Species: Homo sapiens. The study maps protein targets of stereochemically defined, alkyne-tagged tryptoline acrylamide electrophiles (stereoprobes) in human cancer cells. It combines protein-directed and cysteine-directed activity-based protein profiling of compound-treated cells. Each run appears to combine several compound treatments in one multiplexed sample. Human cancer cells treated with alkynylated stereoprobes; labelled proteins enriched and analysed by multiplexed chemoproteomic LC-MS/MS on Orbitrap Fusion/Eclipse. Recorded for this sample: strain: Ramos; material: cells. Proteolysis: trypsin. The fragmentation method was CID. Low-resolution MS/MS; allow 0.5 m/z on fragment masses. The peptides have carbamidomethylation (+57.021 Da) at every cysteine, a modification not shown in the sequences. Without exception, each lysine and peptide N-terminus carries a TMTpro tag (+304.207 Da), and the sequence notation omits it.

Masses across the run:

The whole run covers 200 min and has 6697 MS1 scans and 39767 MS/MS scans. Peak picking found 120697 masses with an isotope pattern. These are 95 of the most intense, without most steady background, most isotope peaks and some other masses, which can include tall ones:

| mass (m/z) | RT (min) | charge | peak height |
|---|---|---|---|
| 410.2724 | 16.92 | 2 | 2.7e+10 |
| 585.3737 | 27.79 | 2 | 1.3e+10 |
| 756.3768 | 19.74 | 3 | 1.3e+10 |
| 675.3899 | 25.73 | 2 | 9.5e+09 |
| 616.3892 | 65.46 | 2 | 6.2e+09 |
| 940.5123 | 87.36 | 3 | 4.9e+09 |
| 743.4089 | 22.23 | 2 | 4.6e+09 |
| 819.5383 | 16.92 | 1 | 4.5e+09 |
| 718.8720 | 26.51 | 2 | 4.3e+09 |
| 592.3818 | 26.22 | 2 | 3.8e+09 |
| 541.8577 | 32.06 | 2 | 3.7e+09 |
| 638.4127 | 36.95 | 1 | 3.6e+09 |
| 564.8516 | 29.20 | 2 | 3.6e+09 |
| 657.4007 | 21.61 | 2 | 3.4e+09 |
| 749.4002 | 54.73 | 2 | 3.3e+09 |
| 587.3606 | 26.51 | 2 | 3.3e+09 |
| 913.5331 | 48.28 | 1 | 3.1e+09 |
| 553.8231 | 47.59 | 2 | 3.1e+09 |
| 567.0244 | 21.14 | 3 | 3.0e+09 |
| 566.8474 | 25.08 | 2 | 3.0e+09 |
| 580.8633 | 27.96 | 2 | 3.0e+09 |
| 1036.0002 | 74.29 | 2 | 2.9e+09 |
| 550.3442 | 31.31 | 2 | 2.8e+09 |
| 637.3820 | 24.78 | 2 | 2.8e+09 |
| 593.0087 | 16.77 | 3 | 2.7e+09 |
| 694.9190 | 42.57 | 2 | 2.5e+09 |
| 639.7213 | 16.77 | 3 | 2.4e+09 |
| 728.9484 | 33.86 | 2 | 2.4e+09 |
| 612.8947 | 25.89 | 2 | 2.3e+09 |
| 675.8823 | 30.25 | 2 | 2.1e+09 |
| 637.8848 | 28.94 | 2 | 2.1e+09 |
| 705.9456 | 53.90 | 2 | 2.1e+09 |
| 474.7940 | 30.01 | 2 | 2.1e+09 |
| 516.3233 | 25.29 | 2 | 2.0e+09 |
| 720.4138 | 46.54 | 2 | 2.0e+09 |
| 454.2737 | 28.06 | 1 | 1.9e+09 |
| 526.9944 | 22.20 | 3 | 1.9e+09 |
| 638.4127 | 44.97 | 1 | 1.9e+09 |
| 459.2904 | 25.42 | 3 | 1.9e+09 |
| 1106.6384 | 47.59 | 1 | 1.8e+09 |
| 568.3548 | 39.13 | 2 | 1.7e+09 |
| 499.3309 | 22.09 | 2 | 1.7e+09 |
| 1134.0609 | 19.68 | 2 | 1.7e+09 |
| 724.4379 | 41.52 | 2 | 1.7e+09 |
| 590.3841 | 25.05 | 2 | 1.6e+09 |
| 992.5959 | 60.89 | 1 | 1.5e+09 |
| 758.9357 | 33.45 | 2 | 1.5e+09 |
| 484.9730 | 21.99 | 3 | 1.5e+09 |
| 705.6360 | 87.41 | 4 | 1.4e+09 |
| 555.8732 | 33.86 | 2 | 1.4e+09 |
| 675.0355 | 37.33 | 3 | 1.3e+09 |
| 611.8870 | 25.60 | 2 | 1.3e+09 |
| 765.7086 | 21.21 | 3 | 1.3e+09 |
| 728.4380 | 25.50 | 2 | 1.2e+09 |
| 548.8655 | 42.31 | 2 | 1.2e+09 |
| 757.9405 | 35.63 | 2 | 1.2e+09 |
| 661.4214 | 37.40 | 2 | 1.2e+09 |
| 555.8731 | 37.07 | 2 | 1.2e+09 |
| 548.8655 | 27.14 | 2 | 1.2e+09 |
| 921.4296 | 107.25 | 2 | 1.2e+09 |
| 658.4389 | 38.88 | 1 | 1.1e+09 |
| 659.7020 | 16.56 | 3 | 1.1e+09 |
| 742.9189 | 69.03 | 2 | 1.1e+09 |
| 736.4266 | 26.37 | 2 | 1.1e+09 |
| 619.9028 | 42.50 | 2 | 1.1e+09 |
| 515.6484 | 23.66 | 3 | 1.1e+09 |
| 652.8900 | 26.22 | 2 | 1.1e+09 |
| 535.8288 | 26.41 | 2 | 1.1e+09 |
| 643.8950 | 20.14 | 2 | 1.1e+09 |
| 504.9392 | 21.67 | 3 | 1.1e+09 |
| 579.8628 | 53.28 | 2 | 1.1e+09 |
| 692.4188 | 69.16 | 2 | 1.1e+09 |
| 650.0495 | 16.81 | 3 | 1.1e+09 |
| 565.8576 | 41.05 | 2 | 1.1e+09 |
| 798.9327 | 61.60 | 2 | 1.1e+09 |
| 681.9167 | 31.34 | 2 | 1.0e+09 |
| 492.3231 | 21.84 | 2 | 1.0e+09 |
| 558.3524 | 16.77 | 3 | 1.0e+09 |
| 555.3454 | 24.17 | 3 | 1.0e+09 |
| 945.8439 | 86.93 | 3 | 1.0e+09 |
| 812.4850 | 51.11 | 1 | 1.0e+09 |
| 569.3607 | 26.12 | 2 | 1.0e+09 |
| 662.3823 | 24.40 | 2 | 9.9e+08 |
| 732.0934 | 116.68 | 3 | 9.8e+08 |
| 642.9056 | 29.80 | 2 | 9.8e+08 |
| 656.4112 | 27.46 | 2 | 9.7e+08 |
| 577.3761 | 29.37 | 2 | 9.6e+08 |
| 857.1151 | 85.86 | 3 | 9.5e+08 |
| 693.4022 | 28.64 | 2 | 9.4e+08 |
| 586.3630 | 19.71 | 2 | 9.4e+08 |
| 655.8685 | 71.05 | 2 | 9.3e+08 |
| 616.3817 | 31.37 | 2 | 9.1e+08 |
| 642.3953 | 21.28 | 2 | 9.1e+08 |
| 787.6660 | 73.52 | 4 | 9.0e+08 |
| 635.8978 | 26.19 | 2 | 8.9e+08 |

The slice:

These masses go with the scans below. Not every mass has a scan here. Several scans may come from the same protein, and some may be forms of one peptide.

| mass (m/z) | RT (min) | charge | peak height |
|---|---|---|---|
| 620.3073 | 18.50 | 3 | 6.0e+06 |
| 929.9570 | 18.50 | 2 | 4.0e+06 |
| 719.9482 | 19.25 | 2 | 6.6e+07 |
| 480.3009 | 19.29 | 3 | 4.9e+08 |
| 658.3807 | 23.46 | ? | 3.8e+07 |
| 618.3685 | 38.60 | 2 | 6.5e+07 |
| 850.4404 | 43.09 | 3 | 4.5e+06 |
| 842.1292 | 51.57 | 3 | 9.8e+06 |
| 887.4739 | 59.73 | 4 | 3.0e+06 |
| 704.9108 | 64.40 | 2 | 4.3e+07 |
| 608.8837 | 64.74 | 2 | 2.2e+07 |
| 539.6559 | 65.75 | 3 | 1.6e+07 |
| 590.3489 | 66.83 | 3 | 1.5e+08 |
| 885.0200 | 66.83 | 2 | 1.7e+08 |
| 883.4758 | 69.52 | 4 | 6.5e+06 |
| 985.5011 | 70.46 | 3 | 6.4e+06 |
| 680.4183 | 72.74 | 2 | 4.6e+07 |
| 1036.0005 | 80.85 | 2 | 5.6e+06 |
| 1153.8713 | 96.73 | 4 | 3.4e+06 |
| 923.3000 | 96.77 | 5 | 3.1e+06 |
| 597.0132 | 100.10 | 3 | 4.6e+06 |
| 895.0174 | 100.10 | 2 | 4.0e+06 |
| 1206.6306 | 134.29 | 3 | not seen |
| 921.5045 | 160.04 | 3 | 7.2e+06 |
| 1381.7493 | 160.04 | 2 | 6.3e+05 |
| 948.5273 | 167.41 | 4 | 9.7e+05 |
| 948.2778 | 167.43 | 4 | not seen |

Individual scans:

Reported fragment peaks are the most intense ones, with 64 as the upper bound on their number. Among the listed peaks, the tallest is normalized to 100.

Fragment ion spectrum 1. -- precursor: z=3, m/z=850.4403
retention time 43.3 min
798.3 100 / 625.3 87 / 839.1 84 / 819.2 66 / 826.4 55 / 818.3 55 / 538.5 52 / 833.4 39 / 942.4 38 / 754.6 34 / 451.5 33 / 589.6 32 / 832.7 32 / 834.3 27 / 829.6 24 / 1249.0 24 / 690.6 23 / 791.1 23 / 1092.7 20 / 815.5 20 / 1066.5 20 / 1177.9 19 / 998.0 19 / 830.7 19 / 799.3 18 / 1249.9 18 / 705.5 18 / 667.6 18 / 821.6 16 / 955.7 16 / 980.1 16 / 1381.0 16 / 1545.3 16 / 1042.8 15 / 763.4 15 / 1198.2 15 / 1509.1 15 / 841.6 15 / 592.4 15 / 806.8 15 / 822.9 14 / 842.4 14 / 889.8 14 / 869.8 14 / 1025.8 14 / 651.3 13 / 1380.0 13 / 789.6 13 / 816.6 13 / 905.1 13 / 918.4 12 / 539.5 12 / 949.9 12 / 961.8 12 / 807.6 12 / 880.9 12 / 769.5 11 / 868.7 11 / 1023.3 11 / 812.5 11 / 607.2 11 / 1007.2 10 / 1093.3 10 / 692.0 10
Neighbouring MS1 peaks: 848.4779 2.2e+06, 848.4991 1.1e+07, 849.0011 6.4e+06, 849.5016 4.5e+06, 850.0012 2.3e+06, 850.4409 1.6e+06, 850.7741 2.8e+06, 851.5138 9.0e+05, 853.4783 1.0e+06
Fragment matches: 451.5 [y1 +K], 538.5 [y2 +S], 667.6 [y3 +E], 754.6 [y4 +S], 868.7 [y5 +N], 955.7 [y6 +S], 1042.8 [y7 +S], 815.5 [y13++], 592.4 [b3 +STV], 705.5 [b4 +L], 1177.9 [b9], 589.6 [b9++], 1249.0 [b10 +A], 625.3 [b10++], 1380.0 [b11 +M], 690.6 [b11++], 798.3 [b13++ +QS], 841.6 [b14++ +S], 942.4 [b16++ +NS], 832.7 [b14-H2O++], 889.8 [b15-H2O++], 806.8 [b5 or y13-H2O++], 539.5 [y2 isotope], 1249.9 [b10 isotope]
Candidates:
1. STVLTNGEAAMQSSNSESK (confident)
Source protein: ATP-dependent RNA helicase DDX18 (DDX18, Q9NVP1)

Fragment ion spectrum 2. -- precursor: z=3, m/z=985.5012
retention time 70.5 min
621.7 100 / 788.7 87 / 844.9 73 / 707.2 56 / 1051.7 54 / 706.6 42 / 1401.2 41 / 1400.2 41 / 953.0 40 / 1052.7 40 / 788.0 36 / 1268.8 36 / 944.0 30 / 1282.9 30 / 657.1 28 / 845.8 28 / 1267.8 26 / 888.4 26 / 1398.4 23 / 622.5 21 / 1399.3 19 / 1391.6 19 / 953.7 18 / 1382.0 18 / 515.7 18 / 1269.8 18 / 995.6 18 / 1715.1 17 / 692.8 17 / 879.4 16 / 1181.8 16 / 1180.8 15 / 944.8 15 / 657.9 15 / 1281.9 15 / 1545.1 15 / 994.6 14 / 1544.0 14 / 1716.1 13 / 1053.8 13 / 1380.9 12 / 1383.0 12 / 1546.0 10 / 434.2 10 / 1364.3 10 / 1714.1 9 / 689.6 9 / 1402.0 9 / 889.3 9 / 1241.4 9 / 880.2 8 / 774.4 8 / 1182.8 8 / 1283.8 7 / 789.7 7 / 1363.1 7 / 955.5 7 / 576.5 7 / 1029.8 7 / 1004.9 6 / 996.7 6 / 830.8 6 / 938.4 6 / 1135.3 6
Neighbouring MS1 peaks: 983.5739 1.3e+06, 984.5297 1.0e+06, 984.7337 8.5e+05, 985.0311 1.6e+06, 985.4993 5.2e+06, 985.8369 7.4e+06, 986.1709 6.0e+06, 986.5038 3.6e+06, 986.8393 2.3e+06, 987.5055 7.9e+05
Fragment matches: 994.6 [y9], 1051.7 [y10 +G], 1180.8 [y11 +E], 434.2 [b1 +E], 515.7 [b3++ +KY], 621.7 [b5++ +PD], 657.1 [b6++ +A], 706.6 [b7++ +V], 788.0 [b8++ +Y], 844.9 [b9++ +L], 888.4 [b10++ +S], 953.0 [b11++ +E], 1052.7 [y10 isotope]
Candidates:
1. EKYPDAVYLSEGPSSCSMGIR (confident)
Source protein: Centromere protein P (CENPP, Q6IPU0)

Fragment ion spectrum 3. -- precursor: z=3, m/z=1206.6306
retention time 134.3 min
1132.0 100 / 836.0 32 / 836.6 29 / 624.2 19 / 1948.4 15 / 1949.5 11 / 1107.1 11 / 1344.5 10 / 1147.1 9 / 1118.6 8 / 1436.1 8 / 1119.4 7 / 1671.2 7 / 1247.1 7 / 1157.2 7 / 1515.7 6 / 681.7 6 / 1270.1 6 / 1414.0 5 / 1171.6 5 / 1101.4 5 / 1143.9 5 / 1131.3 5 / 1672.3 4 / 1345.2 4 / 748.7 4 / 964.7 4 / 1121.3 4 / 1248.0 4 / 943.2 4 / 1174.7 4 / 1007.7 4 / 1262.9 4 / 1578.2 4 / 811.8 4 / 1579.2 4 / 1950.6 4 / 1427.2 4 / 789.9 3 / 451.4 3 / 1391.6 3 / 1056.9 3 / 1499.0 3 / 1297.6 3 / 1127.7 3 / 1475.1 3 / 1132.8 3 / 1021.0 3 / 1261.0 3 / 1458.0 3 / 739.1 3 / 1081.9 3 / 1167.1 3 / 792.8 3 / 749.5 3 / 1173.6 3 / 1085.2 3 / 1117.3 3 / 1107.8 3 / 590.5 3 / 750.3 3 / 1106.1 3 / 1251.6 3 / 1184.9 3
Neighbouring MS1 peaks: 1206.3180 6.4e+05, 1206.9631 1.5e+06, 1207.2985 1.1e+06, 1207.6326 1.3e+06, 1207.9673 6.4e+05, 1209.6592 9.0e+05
Fragment matches: 1247.1 [y7], 624.2 [y7++], 681.7 [y8++ +D], 1671.2 [y11 +PPD], 1143.9 [b8], 1948.4 [b14], 1132.0 [y6-H2O], 1248.0 [y7 isotope], 1672.3 [y11 isotope], 1949.5 [b14 isotope]
Candidates:
1. GLDIPEVDWIVQYDPPDDPKEYIHR (fairly confident)
Source protein: ATP-dependent RNA helicase DDX18 (DDX18, Q9NVP1)

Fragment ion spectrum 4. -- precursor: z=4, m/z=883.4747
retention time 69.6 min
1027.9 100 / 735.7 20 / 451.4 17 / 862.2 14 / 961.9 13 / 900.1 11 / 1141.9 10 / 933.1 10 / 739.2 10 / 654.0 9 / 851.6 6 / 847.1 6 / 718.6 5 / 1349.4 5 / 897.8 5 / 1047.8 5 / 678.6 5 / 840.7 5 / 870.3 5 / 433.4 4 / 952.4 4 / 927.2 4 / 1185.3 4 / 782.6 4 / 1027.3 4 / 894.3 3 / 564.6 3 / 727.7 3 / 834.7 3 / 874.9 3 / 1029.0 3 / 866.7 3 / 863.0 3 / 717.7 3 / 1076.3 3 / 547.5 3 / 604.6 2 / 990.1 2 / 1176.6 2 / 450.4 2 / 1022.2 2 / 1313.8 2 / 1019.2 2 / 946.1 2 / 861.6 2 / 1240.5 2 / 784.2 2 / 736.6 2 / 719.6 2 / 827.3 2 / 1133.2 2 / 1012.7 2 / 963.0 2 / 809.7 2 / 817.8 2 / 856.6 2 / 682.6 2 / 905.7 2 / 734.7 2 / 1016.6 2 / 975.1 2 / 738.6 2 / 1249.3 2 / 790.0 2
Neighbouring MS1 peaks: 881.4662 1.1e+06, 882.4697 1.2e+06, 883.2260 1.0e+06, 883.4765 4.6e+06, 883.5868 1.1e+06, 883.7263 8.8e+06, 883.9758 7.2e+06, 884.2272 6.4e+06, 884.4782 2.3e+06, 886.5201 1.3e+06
Fragment matches: 451.4 [y1 +K], 564.6 [y2 +I], 678.6 [y3 +N], 735.7 [y4 +G], 834.7 [y5 +V], 604.6 [b5++], 654.0 [b6++ +V], 782.6 [b9++ +GLS], 847.1 [b10++ +E], 897.8 [b11++ +T], 961.9 [b12++ +Q], 1047.8 [b14++ +N(deam)G], 1141.9 [b16++ +GM], 1185.3 [b17++ +S], 1313.8 [b19++ +QE], 1349.4 [b20++ +A], 717.7 [y4-H2O], 718.6 [y4-NH3], 739.2 [b8++ or y12-H2O++], 1027.9 [y17++ or y24-H2O+++], 719.6 [y4-NH3 isotope], 736.6 [y4 isotope]
Candidates:
1. QKPMNVGLSETQN(deam)GGMSQEAVGNIK (leaning)
2. QKPMNVGLSETQ(deam)NGGMSQEAVGNIK (doubtful)
3. QKPMN(deam)VGLSETQNGGMSQEAVGNIK (doubtful)
4. Q(deam)KPMNVGLSETQNGGMSQEAVGNIK (doubtful)
Source protein: ATP-dependent RNA helicase DDX18 (DDX18, Q9NVP1)

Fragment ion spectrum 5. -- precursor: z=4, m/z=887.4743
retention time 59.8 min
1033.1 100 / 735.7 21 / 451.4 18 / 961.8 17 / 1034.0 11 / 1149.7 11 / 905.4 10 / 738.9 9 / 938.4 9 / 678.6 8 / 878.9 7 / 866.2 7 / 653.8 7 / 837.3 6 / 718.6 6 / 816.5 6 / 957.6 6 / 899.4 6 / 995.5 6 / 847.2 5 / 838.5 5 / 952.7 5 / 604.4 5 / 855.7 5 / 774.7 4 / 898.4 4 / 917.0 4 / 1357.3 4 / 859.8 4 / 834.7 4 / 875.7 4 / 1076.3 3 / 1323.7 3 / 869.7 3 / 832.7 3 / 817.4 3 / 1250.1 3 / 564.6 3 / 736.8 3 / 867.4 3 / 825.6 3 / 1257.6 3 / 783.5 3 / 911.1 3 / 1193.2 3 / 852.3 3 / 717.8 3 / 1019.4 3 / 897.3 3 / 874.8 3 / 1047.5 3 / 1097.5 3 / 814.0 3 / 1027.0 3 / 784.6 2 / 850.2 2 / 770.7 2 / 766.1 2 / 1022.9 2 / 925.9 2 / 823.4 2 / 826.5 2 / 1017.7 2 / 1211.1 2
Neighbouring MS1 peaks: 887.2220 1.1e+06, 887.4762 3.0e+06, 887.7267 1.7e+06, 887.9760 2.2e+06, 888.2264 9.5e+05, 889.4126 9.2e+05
Fragment matches: 451.4 [y1 +K], 564.6 [y2 +I], 678.6 [y3 +N], 735.7 [y4 +G], 834.7 [y5 +V], 905.4 [y6 +A], 738.9 [b8++], 961.8 [b12++], 1076.3 [b15++ +N(deam)GG], 1149.7 [b16++ +M(ox)], 1193.2 [b17++ +S], 1357.3 [b20++ +QEA], 1033.1 [y24-H2O+++ or b24+++], 736.8 [y4 isotope]
Candidates:
1. QKPMNVGLSETQN(deam)GGM(ox)SQEAVGNIK (fairly confident)
2. QKPMNVGLSETQ(deam)NGGM(ox)SQEAVGNIK (doubtful)
Source protein: ATP-dependent RNA helicase DDX18 (DDX18, Q9NVP1)

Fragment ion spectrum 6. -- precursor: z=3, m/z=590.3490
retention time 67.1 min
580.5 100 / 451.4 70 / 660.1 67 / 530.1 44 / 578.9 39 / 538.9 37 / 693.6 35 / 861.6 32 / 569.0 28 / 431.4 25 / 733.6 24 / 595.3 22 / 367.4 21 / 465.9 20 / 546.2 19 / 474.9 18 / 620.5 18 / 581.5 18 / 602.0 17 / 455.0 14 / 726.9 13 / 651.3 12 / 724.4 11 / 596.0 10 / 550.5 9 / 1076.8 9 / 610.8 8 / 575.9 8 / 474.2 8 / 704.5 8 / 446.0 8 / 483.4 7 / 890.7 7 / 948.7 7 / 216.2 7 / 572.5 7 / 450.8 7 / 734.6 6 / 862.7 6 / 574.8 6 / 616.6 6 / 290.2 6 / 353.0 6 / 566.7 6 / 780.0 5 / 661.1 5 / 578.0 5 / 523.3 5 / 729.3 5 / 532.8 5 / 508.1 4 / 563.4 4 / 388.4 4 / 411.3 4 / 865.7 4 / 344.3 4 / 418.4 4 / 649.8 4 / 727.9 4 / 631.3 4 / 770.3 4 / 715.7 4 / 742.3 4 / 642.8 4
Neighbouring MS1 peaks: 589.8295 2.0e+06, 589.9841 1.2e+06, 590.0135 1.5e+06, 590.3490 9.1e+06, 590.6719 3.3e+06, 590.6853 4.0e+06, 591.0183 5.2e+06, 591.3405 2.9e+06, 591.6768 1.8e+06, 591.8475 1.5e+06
Fragment matches: 451.4 [y1 +K], 580.5 [y2 +E], 693.6 [y3 +L], 411.3 [y4++ +Q], 455.0 [y5++ +S], 418.4 [b1 +I], 620.5 [b3 +SD], 733.6 [b4 +I], 367.4 [b4++], 861.6 [b5 +Q], 431.4 [b5++], 948.7 [b6 +S], 474.9 [b6++], 1076.8 [b7 +Q], 538.9 [b7++], 595.3 [b8++ +L], 660.1 [b9++ +E], 563.4 [y2-NH3], 465.9 [b6-H2O++], 530.1 [b7-H2O++], 581.5 [y2 isotope], 734.6 [b4 isotope], 862.7 [b5 isotope]
Candidates:
1. ISDIQSQLEK (confident)
Source protein: ATP-dependent RNA helicase DDX18 (DDX18, Q9NVP1)

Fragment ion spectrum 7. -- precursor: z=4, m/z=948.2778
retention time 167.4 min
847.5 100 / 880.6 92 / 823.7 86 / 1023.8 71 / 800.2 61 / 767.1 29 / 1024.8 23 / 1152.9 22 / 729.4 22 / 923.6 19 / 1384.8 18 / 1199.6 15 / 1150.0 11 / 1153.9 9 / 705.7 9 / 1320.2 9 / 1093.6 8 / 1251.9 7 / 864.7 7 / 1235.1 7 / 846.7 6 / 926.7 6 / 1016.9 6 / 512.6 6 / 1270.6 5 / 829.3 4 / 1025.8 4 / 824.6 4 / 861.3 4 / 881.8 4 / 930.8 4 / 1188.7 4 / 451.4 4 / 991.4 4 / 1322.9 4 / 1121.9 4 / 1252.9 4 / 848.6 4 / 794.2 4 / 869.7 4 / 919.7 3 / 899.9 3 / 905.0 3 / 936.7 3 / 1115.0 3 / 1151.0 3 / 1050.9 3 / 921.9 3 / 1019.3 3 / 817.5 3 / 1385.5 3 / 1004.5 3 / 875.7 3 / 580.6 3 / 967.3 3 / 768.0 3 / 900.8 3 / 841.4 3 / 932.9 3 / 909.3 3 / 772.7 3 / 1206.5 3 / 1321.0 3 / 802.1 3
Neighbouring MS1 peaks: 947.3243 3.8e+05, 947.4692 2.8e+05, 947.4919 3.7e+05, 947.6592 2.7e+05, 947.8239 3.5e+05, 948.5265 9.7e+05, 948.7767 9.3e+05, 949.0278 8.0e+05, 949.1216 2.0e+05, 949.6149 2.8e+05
Fragment matches: 869.7 [y9], 926.7 [y10 +G], 1023.8 [y11 +P], 1152.9 [y12 +E], 1251.9 [y13 +V], 1322.9 [y14 +A], 864.7 [b14++], 1150.0 [b20++], 1199.6 [b21++ +V], 1320.2 [b24++ +AAV], 1024.8 [y11 isotope], 1153.9 [y12 isotope], 1252.9 [y13 isotope]
Candidates:
1. GQPAPQPLHTLVLAAEEGALVAAVEPGPLADGAAVR (fairly confident)
Source protein: Interleukin-17 receptor A (IL17RA, Q96F46)

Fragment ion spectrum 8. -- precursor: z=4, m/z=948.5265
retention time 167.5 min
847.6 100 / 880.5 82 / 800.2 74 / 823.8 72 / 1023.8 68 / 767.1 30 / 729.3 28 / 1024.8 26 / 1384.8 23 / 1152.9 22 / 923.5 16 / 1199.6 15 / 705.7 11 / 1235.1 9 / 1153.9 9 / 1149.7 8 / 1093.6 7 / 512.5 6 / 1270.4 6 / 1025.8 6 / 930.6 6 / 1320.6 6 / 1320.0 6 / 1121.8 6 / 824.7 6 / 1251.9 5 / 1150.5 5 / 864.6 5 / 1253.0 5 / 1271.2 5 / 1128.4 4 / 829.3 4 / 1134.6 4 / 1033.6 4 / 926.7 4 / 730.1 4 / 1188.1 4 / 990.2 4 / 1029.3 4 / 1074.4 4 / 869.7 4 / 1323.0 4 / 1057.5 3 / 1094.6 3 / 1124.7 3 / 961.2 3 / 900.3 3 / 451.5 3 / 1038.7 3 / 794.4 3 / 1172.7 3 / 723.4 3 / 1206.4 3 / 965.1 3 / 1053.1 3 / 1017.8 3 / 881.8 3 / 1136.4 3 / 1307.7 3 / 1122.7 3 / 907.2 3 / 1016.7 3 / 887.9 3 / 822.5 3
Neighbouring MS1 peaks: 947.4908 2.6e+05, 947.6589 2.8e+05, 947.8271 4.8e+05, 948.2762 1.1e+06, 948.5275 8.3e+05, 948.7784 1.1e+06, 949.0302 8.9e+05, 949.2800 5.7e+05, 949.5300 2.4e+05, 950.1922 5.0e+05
Fragment matches: 1023.8 [y11], 1152.9 [y12 +E], 1093.6 [b19++], 1199.6 [b21++ +LV], 1235.1 [b22++ +A], 1384.8 [b25++ +AVE], 1134.6 [y12-H2O], 1024.8 [y11 isotope], 1153.9 [y12 isotope]
Candidates:
1. GQ(deam)PAPQPLHTLVLAAEEGALVAAVEPGPLADGAAVR (doubtful)
2. GQPAPQPLHTLVLAAEEGALVAAVEPGPLADGAAVR at M+1 (doubtful)
3. GQPAPQ(deam)PLHTLVLAAEEGALVAAVEPGPLADGAAVR (doubtful)
Source protein: Interleukin-17 receptor A (IL17RA, Q96F46)

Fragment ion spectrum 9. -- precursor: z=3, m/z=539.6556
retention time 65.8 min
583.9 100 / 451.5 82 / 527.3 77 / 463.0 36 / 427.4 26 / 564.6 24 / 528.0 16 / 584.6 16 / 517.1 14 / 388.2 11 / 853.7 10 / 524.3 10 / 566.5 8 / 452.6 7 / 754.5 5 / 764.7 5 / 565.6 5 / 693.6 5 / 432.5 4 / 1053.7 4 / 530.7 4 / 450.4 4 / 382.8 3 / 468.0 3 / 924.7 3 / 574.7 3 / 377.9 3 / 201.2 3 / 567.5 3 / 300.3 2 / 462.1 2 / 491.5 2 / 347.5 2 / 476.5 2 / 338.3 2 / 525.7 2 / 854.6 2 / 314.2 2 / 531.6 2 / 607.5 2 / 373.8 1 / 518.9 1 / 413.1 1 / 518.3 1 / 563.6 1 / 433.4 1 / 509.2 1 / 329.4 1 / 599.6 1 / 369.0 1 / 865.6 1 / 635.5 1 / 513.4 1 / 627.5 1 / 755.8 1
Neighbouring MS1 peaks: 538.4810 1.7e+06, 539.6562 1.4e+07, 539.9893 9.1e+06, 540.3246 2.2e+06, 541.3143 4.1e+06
Fragment matches: 451.5 [y1 +K], 754.5 [y3 +M(ox)R], 377.9 [y3++], 853.7 [y4 +V], 427.4 [y4++], 924.7 [y5 +A], 463.0 [y5++], 693.6 [b3 +TRM], 347.5 [b3++], 764.7 [b4 +A], 382.8 [b4++], 432.5 [b5++ +V], 583.9 [b7++ +M(ox)R], 452.6 [y1 isotope], 854.6 [y4 isotope]
Candidates:
1. TRMAVM(ox)RK (doubtful)
Source protein: Rho guanine nucleotide exchange factor 10-like protein (ARHGEF10L, Q9HCE6), if the peptide is right

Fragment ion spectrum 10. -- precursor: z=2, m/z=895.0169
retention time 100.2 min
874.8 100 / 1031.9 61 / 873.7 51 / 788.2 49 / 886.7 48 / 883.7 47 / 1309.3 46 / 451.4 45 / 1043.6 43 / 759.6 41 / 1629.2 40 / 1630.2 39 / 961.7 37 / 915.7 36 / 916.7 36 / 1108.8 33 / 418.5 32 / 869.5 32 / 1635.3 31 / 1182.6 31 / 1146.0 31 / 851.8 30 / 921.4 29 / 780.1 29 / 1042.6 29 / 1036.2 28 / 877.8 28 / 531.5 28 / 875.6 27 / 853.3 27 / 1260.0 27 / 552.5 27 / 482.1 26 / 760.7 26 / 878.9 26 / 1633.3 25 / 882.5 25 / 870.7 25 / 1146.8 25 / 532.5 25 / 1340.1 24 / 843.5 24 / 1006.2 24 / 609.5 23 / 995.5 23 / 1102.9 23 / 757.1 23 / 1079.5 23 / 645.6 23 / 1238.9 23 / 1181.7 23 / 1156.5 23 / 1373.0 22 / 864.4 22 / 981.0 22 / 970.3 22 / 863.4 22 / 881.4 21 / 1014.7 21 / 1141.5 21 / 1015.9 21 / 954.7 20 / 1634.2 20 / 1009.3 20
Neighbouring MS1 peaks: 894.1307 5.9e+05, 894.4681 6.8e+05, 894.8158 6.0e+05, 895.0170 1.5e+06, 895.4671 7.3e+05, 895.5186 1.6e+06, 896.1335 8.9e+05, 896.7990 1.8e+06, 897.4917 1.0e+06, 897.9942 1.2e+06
Fragment matches: 451.4 [y1 +K], 552.5 [y2 +T], 915.7 [y5 +SFE], 1146.0 [y7 +DD], 418.5 [b1 +L], 531.5 [b2 +L], 759.6 [b4 +LD], 874.8 [b5 +D], 961.7 [b6 +S], 1108.8 [b7 +F], 760.7 [b4 isotope], 875.6 [b5 isotope], 1146.8 [y7 isotope]
Candidates:
1. LLLDDSFETK (confident)
Source protein: Phosphatidylinositol 4-phosphate 3-kinase C2 domain-containing subunit alpha (PIK3C2A, O00443)

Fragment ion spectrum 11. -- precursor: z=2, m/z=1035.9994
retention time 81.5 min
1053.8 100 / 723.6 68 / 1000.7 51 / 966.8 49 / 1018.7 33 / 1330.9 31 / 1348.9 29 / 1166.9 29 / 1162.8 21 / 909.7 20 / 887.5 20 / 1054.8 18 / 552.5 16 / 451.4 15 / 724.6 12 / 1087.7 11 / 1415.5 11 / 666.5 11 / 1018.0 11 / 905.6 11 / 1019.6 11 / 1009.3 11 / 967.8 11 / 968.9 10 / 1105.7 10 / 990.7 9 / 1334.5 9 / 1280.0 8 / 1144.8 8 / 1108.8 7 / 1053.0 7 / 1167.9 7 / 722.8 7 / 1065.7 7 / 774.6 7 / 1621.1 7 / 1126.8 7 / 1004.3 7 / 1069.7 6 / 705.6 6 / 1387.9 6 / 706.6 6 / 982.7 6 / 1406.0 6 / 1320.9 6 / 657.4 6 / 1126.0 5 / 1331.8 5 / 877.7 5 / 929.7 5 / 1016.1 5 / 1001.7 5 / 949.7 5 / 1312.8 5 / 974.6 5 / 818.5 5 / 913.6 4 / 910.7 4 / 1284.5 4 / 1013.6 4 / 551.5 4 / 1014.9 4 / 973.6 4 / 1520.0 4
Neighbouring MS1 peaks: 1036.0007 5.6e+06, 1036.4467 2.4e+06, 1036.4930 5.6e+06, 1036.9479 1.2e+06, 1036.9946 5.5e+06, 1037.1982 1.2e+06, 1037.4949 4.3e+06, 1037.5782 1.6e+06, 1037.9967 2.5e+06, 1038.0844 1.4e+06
Fragment matches: no ion series assigned
Candidates: no reliable match

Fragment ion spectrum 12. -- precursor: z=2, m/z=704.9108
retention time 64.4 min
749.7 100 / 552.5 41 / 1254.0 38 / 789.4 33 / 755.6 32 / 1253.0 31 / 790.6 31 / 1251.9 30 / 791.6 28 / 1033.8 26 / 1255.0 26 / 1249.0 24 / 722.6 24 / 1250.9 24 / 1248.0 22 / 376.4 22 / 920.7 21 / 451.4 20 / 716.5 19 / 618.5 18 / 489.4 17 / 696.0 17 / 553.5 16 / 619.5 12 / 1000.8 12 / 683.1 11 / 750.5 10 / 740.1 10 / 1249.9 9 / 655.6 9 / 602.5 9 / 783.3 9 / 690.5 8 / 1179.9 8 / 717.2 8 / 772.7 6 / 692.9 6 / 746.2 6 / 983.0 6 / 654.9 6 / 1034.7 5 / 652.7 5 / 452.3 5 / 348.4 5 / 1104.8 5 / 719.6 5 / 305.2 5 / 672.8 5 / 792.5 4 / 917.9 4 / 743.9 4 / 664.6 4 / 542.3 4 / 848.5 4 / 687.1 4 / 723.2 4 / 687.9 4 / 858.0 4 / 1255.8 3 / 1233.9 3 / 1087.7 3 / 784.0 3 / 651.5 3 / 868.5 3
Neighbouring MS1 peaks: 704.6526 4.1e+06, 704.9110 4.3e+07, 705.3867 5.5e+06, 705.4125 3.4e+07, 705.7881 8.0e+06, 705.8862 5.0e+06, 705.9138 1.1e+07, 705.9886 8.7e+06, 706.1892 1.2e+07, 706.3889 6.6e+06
Fragment matches: 619.5 [y5], 690.5 [y6 +A], 791.6 [y7 +T], 920.7 [y8 +E], 1033.8 [y9 +I], 376.4 [b1 +A], 489.4 [b2 +I], 618.5 [b3 +E], 719.6 [b4 +T], 1000.8 [b7 +APL], 1087.7 [b8 +S], 305.2 [y2-NH3], 602.5 [y5-NH3], 772.7 [b5-H2O], 348.4 [a1], 696.0 [parent-H2O++], 792.5 [y7 isotope], 1034.7 [y9 isotope]
Candidates:
1. AIETAPLSFR (confident)
Source protein: Centromere protein P (CENPP, Q6IPU0)

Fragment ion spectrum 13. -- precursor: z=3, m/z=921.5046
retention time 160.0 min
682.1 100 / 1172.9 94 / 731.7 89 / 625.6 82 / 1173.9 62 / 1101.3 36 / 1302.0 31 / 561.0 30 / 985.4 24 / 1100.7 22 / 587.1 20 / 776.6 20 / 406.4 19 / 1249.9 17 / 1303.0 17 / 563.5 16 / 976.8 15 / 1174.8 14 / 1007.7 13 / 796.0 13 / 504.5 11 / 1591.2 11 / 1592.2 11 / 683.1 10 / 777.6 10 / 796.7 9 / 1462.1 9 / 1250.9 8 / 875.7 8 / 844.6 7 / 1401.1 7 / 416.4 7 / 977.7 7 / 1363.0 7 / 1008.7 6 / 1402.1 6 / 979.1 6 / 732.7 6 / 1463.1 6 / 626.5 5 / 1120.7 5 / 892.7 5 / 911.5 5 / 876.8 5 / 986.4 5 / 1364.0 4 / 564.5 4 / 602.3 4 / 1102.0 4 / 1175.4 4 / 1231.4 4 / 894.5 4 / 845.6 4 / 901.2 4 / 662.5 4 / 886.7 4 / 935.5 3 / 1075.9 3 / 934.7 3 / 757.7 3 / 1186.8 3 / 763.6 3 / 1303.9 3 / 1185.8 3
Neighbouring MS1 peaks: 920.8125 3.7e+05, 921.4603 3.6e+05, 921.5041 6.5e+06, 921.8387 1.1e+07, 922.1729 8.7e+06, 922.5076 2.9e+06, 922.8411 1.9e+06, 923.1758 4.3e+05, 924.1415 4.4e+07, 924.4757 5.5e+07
Fragment matches: 416.4 [y3 +LQR], 563.5 [y4 +F], 662.5 [y5 +V], 776.6 [y6 +N], 875.7 [y7 +V], 976.8 [y8 +T], 1075.9 [y9 +V], 1172.9 [y10 +P], 587.1 [y10++], 1302.0 [y11 +E], 1401.1 [y12 +V], 757.7 [y13++ +I], 406.4 [b1 +T], 763.6 [b4 +PPY], 892.7 [b5 +E], 1007.7 [b6 +D], 504.5 [b6++], 1120.7 [b7 +L], 561.0 [b7++], 1249.9 [b8 +E], 625.6 [b8++], 1363.0 [b9 +I], 682.1 [b9++], 1462.1 [b10 +V], 731.7 [b10++], 1591.2 [b11 +E], 796.0 [b11++], 844.6 [b12++ +P], 1100.7 [b17++], 985.4 [b15-H2O++], 564.5 [y4 isotope], 777.6 [y6 isotope], 876.8 [y7 isotope], 977.7 [y8 isotope], 1008.7 [b6 isotope], 1173.9 [y10 isotope], 1250.9 [b8 isotope], 1303.0 [y11 isotope], 1364.0 [b9 isotope], 1402.1 [y12 isotope], 1463.1 [b10 isotope], 1592.2 [b11 isotope]
Candidates:
1. TPPYEDLEIVEPVTVNVFLQR (confident)
Source protein: Transcription factor RelB (RELB, Q01201)

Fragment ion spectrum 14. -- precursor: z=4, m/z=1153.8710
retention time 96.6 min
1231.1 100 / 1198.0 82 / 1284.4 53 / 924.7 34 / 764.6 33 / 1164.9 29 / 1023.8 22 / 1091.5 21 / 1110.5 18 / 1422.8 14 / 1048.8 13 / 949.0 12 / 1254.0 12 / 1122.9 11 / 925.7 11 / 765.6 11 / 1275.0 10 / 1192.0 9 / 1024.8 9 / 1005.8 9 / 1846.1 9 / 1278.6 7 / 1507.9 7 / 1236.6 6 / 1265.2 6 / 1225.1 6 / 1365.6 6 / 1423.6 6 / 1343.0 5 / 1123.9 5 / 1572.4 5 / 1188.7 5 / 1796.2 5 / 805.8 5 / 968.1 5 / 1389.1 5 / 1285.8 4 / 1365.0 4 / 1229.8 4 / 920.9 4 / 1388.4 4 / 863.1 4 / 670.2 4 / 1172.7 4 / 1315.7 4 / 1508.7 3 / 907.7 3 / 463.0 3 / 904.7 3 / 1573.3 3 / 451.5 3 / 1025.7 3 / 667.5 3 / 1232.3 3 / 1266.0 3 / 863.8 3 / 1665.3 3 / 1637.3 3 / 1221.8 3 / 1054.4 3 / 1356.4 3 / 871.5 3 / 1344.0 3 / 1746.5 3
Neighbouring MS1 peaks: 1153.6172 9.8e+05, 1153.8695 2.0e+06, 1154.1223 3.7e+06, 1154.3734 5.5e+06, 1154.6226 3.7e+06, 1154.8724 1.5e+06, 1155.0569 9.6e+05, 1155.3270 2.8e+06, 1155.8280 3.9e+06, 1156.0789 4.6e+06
Fragment matches: 451.5 [y1 +K], 667.5 [y3 +SE], 764.6 [y4 +P], 924.7 [y5 +C], 463.0 [y5++], 1023.8 [y6 +V], 1122.9 [y7 +V], 1285.8 [y8 +Y], 1343.0 [y9 +G], 670.2 [b6++], 805.8 [b9++ +GVD], 920.9 [b11++ +DD], 1265.2 [b15++], 1315.7 [b16++ +T], 1365.0 [b17++ +V], 949.0 [b18+++ +D], 907.7 [y5-NH3], 765.6 [y4 isotope], 925.7 [y5 isotope], 1024.8 [y6 isotope], 1123.9 [y7 isotope], 1344.0 [y9 isotope]
Candidates:
1. KEPLYVGVDDDKANATVDGLEQGYVVCPSEK (confident)
Source protein: ATP-dependent RNA helicase DDX18 (DDX18, Q9NVP1)

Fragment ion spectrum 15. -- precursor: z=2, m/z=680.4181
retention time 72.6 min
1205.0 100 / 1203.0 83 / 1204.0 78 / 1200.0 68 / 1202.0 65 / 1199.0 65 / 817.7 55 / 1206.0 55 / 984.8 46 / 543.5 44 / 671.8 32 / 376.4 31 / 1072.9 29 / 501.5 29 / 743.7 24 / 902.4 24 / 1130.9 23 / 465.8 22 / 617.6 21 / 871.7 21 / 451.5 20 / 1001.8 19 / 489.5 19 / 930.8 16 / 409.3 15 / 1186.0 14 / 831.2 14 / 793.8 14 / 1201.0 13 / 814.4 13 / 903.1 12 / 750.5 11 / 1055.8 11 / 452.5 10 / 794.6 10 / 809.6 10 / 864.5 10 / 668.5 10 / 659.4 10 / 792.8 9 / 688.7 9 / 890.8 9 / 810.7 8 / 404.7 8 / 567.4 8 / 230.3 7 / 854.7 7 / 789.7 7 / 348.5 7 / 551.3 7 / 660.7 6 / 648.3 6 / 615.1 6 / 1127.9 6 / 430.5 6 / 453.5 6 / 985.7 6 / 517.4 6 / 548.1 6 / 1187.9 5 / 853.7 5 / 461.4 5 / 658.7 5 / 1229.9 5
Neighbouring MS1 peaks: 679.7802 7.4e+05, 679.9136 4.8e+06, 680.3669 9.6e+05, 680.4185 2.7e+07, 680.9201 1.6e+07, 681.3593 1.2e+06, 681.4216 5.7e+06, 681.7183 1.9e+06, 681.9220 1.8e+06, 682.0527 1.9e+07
Fragment matches: 430.5 [y4], 543.5 [y5 +I], 743.7 [y7 +AE], 871.7 [y8 +Q], 984.8 [y9 +L], 376.4 [b1 +A], 489.5 [b2 +L], 617.6 [b3 +Q], 688.7 [b4 +A], 817.7 [b5 +E], 930.8 [b6 +I], 1001.8 [b7 +A], 1072.9 [b8 +A], 1186.0 [b9 +L], 853.7 [y8-H2O], 854.7 [y8-NH3], 1055.8 [b8-NH3], 348.5 [a1], 660.7 [a4], 789.7 [a5], 671.8 [parent-H2O++], 985.7 [y9 isotope]
Candidates:
1. ALQAEIAALR (confident)
Source protein: Centromere protein P (CENPP, Q6IPU0)

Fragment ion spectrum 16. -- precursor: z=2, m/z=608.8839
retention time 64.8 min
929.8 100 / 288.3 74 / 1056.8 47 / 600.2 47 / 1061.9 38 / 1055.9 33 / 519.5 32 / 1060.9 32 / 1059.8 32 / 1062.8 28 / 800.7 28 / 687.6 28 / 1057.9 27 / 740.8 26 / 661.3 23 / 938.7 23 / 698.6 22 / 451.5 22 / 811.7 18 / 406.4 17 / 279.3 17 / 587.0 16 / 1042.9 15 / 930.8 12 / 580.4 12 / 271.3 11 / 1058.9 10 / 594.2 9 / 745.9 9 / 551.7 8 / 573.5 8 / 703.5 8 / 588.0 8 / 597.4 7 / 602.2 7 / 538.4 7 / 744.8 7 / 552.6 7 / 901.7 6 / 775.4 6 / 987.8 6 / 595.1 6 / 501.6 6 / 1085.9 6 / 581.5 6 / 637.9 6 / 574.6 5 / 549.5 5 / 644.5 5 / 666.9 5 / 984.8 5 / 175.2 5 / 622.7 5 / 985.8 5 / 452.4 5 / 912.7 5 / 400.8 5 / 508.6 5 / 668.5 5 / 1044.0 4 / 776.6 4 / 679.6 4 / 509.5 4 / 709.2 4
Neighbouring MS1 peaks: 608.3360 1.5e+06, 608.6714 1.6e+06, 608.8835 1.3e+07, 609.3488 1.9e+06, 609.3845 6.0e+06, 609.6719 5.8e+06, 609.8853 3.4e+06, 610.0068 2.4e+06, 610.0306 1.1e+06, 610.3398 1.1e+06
Fragment matches: 175.2 [y1 +R], 288.3 [y2 +L], 698.6 [y6], 811.7 [y7 +L], 406.4 [b1 +T], 519.5 [b2 +L], 687.6 [b4 +PA], 800.7 [b5 +I], 929.8 [b6 +E], 1042.9 [b7 +L], 271.3 [y2-NH3], 501.6 [b2-H2O], 912.7 [b6-NH3], 901.7 [a6], 600.2 [parent-H2O++], 930.8 [b6 isotope], 1044.0 [b7 isotope]
Candidates:
1. TLPAIELR (confident)
Source protein: Transcription factor RelB (RELB, Q01201)

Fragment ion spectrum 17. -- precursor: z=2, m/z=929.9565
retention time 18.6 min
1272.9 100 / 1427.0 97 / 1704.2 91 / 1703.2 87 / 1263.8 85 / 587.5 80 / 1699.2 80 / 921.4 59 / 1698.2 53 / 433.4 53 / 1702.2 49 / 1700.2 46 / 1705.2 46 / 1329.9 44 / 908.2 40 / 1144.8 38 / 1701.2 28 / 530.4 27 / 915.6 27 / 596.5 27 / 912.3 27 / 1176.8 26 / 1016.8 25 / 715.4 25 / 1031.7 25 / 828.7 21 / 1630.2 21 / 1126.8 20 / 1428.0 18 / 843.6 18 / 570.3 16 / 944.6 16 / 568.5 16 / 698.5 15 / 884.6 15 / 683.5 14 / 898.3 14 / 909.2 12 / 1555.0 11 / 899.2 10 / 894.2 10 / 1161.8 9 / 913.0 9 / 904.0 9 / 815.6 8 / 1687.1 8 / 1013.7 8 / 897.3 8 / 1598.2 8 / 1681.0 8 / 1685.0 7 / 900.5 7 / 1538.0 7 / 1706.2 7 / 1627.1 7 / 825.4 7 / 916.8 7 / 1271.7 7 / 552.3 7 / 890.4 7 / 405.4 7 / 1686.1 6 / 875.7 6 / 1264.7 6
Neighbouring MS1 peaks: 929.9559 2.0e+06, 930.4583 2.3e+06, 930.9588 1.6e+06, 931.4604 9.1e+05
Fragment matches: 530.4 [y5], 587.5 [y6 +G], 715.4 [y7 +Q], 828.7 [y8 +L], 915.6 [y9 +S], 1016.8 [y10 +T], 1176.8 [y11 +C], 1263.8 [y12 +S], 596.5 [b2 +QY], 683.5 [b3 +S], 843.6 [b4 +C], 944.6 [b5 +T], 1031.7 [b6 +S], 1144.8 [b7 +L], 1272.9 [b8 +Q], 1329.9 [b9 +G], 1598.2 [b12 +PGN], 1685.0 [b13 +S], 570.3 [y6-NH3], 698.5 [y7-NH3], 825.4 [b4-H2O], 1013.7 [b6-H2O], 1126.8 [b7-H2O], 405.4 [a1], 568.5 [a2], 815.6 [a4], 433.4 [y4 or b1], 1427.0 [y13 or b10], 921.4 [parent-H2O++], 1264.7 [y12 isotope], 1686.1 [b13 isotope]
Candidates:
1. QYSCTSLQGPGNSR (confident)
Source protein: Homeobox protein Hox-C4 (HOXC4, P09017)

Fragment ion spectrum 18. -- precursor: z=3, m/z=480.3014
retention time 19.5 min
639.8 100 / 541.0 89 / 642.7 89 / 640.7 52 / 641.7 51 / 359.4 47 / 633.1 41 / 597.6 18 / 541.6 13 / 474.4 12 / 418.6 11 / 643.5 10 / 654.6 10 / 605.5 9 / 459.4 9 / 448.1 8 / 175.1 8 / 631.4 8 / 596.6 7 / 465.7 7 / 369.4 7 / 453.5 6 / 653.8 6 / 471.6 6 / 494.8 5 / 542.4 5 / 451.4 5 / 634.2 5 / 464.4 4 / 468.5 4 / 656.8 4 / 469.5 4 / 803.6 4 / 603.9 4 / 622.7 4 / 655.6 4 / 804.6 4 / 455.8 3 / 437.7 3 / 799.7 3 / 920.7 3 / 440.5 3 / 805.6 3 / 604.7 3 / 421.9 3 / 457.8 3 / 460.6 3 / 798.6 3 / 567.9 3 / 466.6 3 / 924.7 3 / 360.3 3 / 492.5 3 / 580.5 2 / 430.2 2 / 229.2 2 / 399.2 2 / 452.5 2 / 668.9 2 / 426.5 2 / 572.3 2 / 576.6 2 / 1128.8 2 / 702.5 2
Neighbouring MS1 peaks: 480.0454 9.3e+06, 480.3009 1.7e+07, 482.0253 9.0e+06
Fragment matches: 175.1 [y1 +R], 359.4 [y3 +LA], 474.4 [y4 +D], 702.5 [y6 +VE], 541.0 [b4++], 597.6 [b5++ +L], 633.1 [b6++ +A], 360.3 [y3 isotope]
Candidates:
1. KVEDLAR (fairly confident)
Source protein: ATP-dependent RNA helicase DDX18 (DDX18, Q9NVP1)

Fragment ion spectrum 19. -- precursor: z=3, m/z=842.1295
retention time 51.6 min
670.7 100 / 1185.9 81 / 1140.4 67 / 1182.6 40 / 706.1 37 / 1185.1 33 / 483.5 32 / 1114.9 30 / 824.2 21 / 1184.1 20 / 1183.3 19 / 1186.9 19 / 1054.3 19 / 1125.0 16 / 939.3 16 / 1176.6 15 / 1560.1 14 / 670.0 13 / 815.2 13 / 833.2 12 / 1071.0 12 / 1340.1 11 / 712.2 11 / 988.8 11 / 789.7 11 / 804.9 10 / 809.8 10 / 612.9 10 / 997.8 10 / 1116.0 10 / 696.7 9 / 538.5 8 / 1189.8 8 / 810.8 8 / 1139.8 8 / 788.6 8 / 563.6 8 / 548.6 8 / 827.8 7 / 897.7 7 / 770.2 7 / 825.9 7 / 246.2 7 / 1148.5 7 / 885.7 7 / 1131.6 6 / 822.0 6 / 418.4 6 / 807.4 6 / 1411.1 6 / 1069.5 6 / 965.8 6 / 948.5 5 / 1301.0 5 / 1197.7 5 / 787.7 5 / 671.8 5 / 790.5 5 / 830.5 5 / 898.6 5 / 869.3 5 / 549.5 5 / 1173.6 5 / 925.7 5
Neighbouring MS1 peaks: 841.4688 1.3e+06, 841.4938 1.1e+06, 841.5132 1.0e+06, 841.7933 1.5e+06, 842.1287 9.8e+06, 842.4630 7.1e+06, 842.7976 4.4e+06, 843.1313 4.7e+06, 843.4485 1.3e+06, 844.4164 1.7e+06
Fragment matches: 788.6 [y8], 1114.9 [y11 +PTQ], 1185.9 [y12 +A], 1301.0 [y13 +D], 1560.1 [y15 +CV], 965.8 [b3 +IKD], 483.5 [b3++], 563.6 [b4++ +C], 1340.1 [b6 +VD], 670.7 [b6++], 1411.1 [b7 +A], 706.1 [b7++], 869.3 [b10++ +PTQ], 897.7 [b11++ +G], 948.5 [b12++ +T], 997.8 [b13++ +V], 1140.4 [b16++ +LGD], 939.3 [b12-H2O++], 988.8 [b13-H2O++], 1054.3 [y17++ or b14++], 1116.0 [y11 isotope], 1186.9 [y12 isotope]
Candidates:
1. IKDCVDAPTQGTVLGDAR (confident)
Source protein: Large neutral amino acids transporter small subunit 3 (SLC43A1, O75387)

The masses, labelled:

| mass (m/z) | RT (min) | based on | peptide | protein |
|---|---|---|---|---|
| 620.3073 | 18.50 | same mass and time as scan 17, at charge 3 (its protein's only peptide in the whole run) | QYSCTSLQGPGNSR | HOXC4 (rests on one peptide) |
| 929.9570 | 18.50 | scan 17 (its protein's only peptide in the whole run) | QYSCTSLQGPGNSR | HOXC4 (rests on one peptide) |
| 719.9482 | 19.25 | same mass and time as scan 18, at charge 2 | KVEDLAR | DDX18 |
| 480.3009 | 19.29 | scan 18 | KVEDLAR | DDX18 |
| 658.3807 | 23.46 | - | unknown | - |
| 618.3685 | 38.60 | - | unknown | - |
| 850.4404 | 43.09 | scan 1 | STVLTNGEAAMQSSNSESK | DDX18 |
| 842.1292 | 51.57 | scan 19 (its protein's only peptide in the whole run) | IKDCVDAPTQGTVLGDAR | SLC43A1 (rests on one peptide) |
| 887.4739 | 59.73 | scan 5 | QKPMNVGLSETQN(deam)GGM(ox)SQEAVGNIK (site uncertain) | DDX18 |
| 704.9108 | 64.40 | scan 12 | AIETAPLSFR | CENPP |
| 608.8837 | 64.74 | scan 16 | TLPAIELR | RELB |
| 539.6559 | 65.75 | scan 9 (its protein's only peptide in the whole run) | TRMAVM(ox)RK (only a guess) | ARHGEF10L, if the peptide is right (rests on one peptide) |
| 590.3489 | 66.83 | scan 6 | ISDIQSQLEK | DDX18 |
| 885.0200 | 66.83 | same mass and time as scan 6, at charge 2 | ISDIQSQLEK | DDX18 |
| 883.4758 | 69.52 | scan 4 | QKPMNVGLSETQN(deam)GGMSQEAVGNIK (site uncertain) | DDX18 |
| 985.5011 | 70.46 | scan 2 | EKYPDAVYLSEGPSSCSMGIR | CENPP |
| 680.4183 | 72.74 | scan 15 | ALQAEIAALR | CENPP |
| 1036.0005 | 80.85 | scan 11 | unknown | - |
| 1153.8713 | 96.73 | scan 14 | KEPLYVGVDDDKANATVDGLEQGYVVCPSEK | DDX18 |
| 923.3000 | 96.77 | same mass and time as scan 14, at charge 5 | KEPLYVGVDDDKANATVDGLEQGYVVCPSEK | DDX18 |
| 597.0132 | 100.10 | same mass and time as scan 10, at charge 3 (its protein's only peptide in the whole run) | LLLDDSFETK | PIK3C2A (rests on one peptide) |
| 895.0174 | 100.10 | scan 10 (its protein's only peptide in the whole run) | LLLDDSFETK | PIK3C2A (rests on one peptide) |
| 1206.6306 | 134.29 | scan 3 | GLDIPEVDWIVQYDPPDDPKEYIHR | DDX18 |
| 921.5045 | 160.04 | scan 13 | TPPYEDLEIVEPVTVNVFLQR | RELB |
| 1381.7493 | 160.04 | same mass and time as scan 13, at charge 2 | TPPYEDLEIVEPVTVNVFLQR | RELB |
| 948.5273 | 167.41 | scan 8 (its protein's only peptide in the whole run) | GQ(deam)PAPQPLHTLVLAAEEGALVAAVEPGPLADGAAVR (modification uncertain) | IL17RA (rests on one peptide) |
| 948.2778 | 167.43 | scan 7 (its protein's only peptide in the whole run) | GQPAPQPLHTLVLAAEEGALVAAVEPGPLADGAAVR | IL17RA (rests on one peptide) |

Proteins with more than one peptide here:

- Scans 1, 3, 4, 5, 6, 14 and 18: 6 peptides of ATP-dependent RNA helicase DDX18 (DDX18, Q9NVP1). These scans cover residues 58-82, 90-108, 370-376, 381-411, 488-512 and 558-567 of its 670 residues.
- Scans 2, 12 and 15: 3 peptides of Centromere protein P (CENPP, Q6IPU0). These scans cover residues 10-19, 189-209 and 254-263 of its 288 residues.
- Scans 13 and 16: 2 peptides of Transcription factor RelB (RELB, Q01201). These scans cover residues 163-170 and 363-383 of its 579 residues.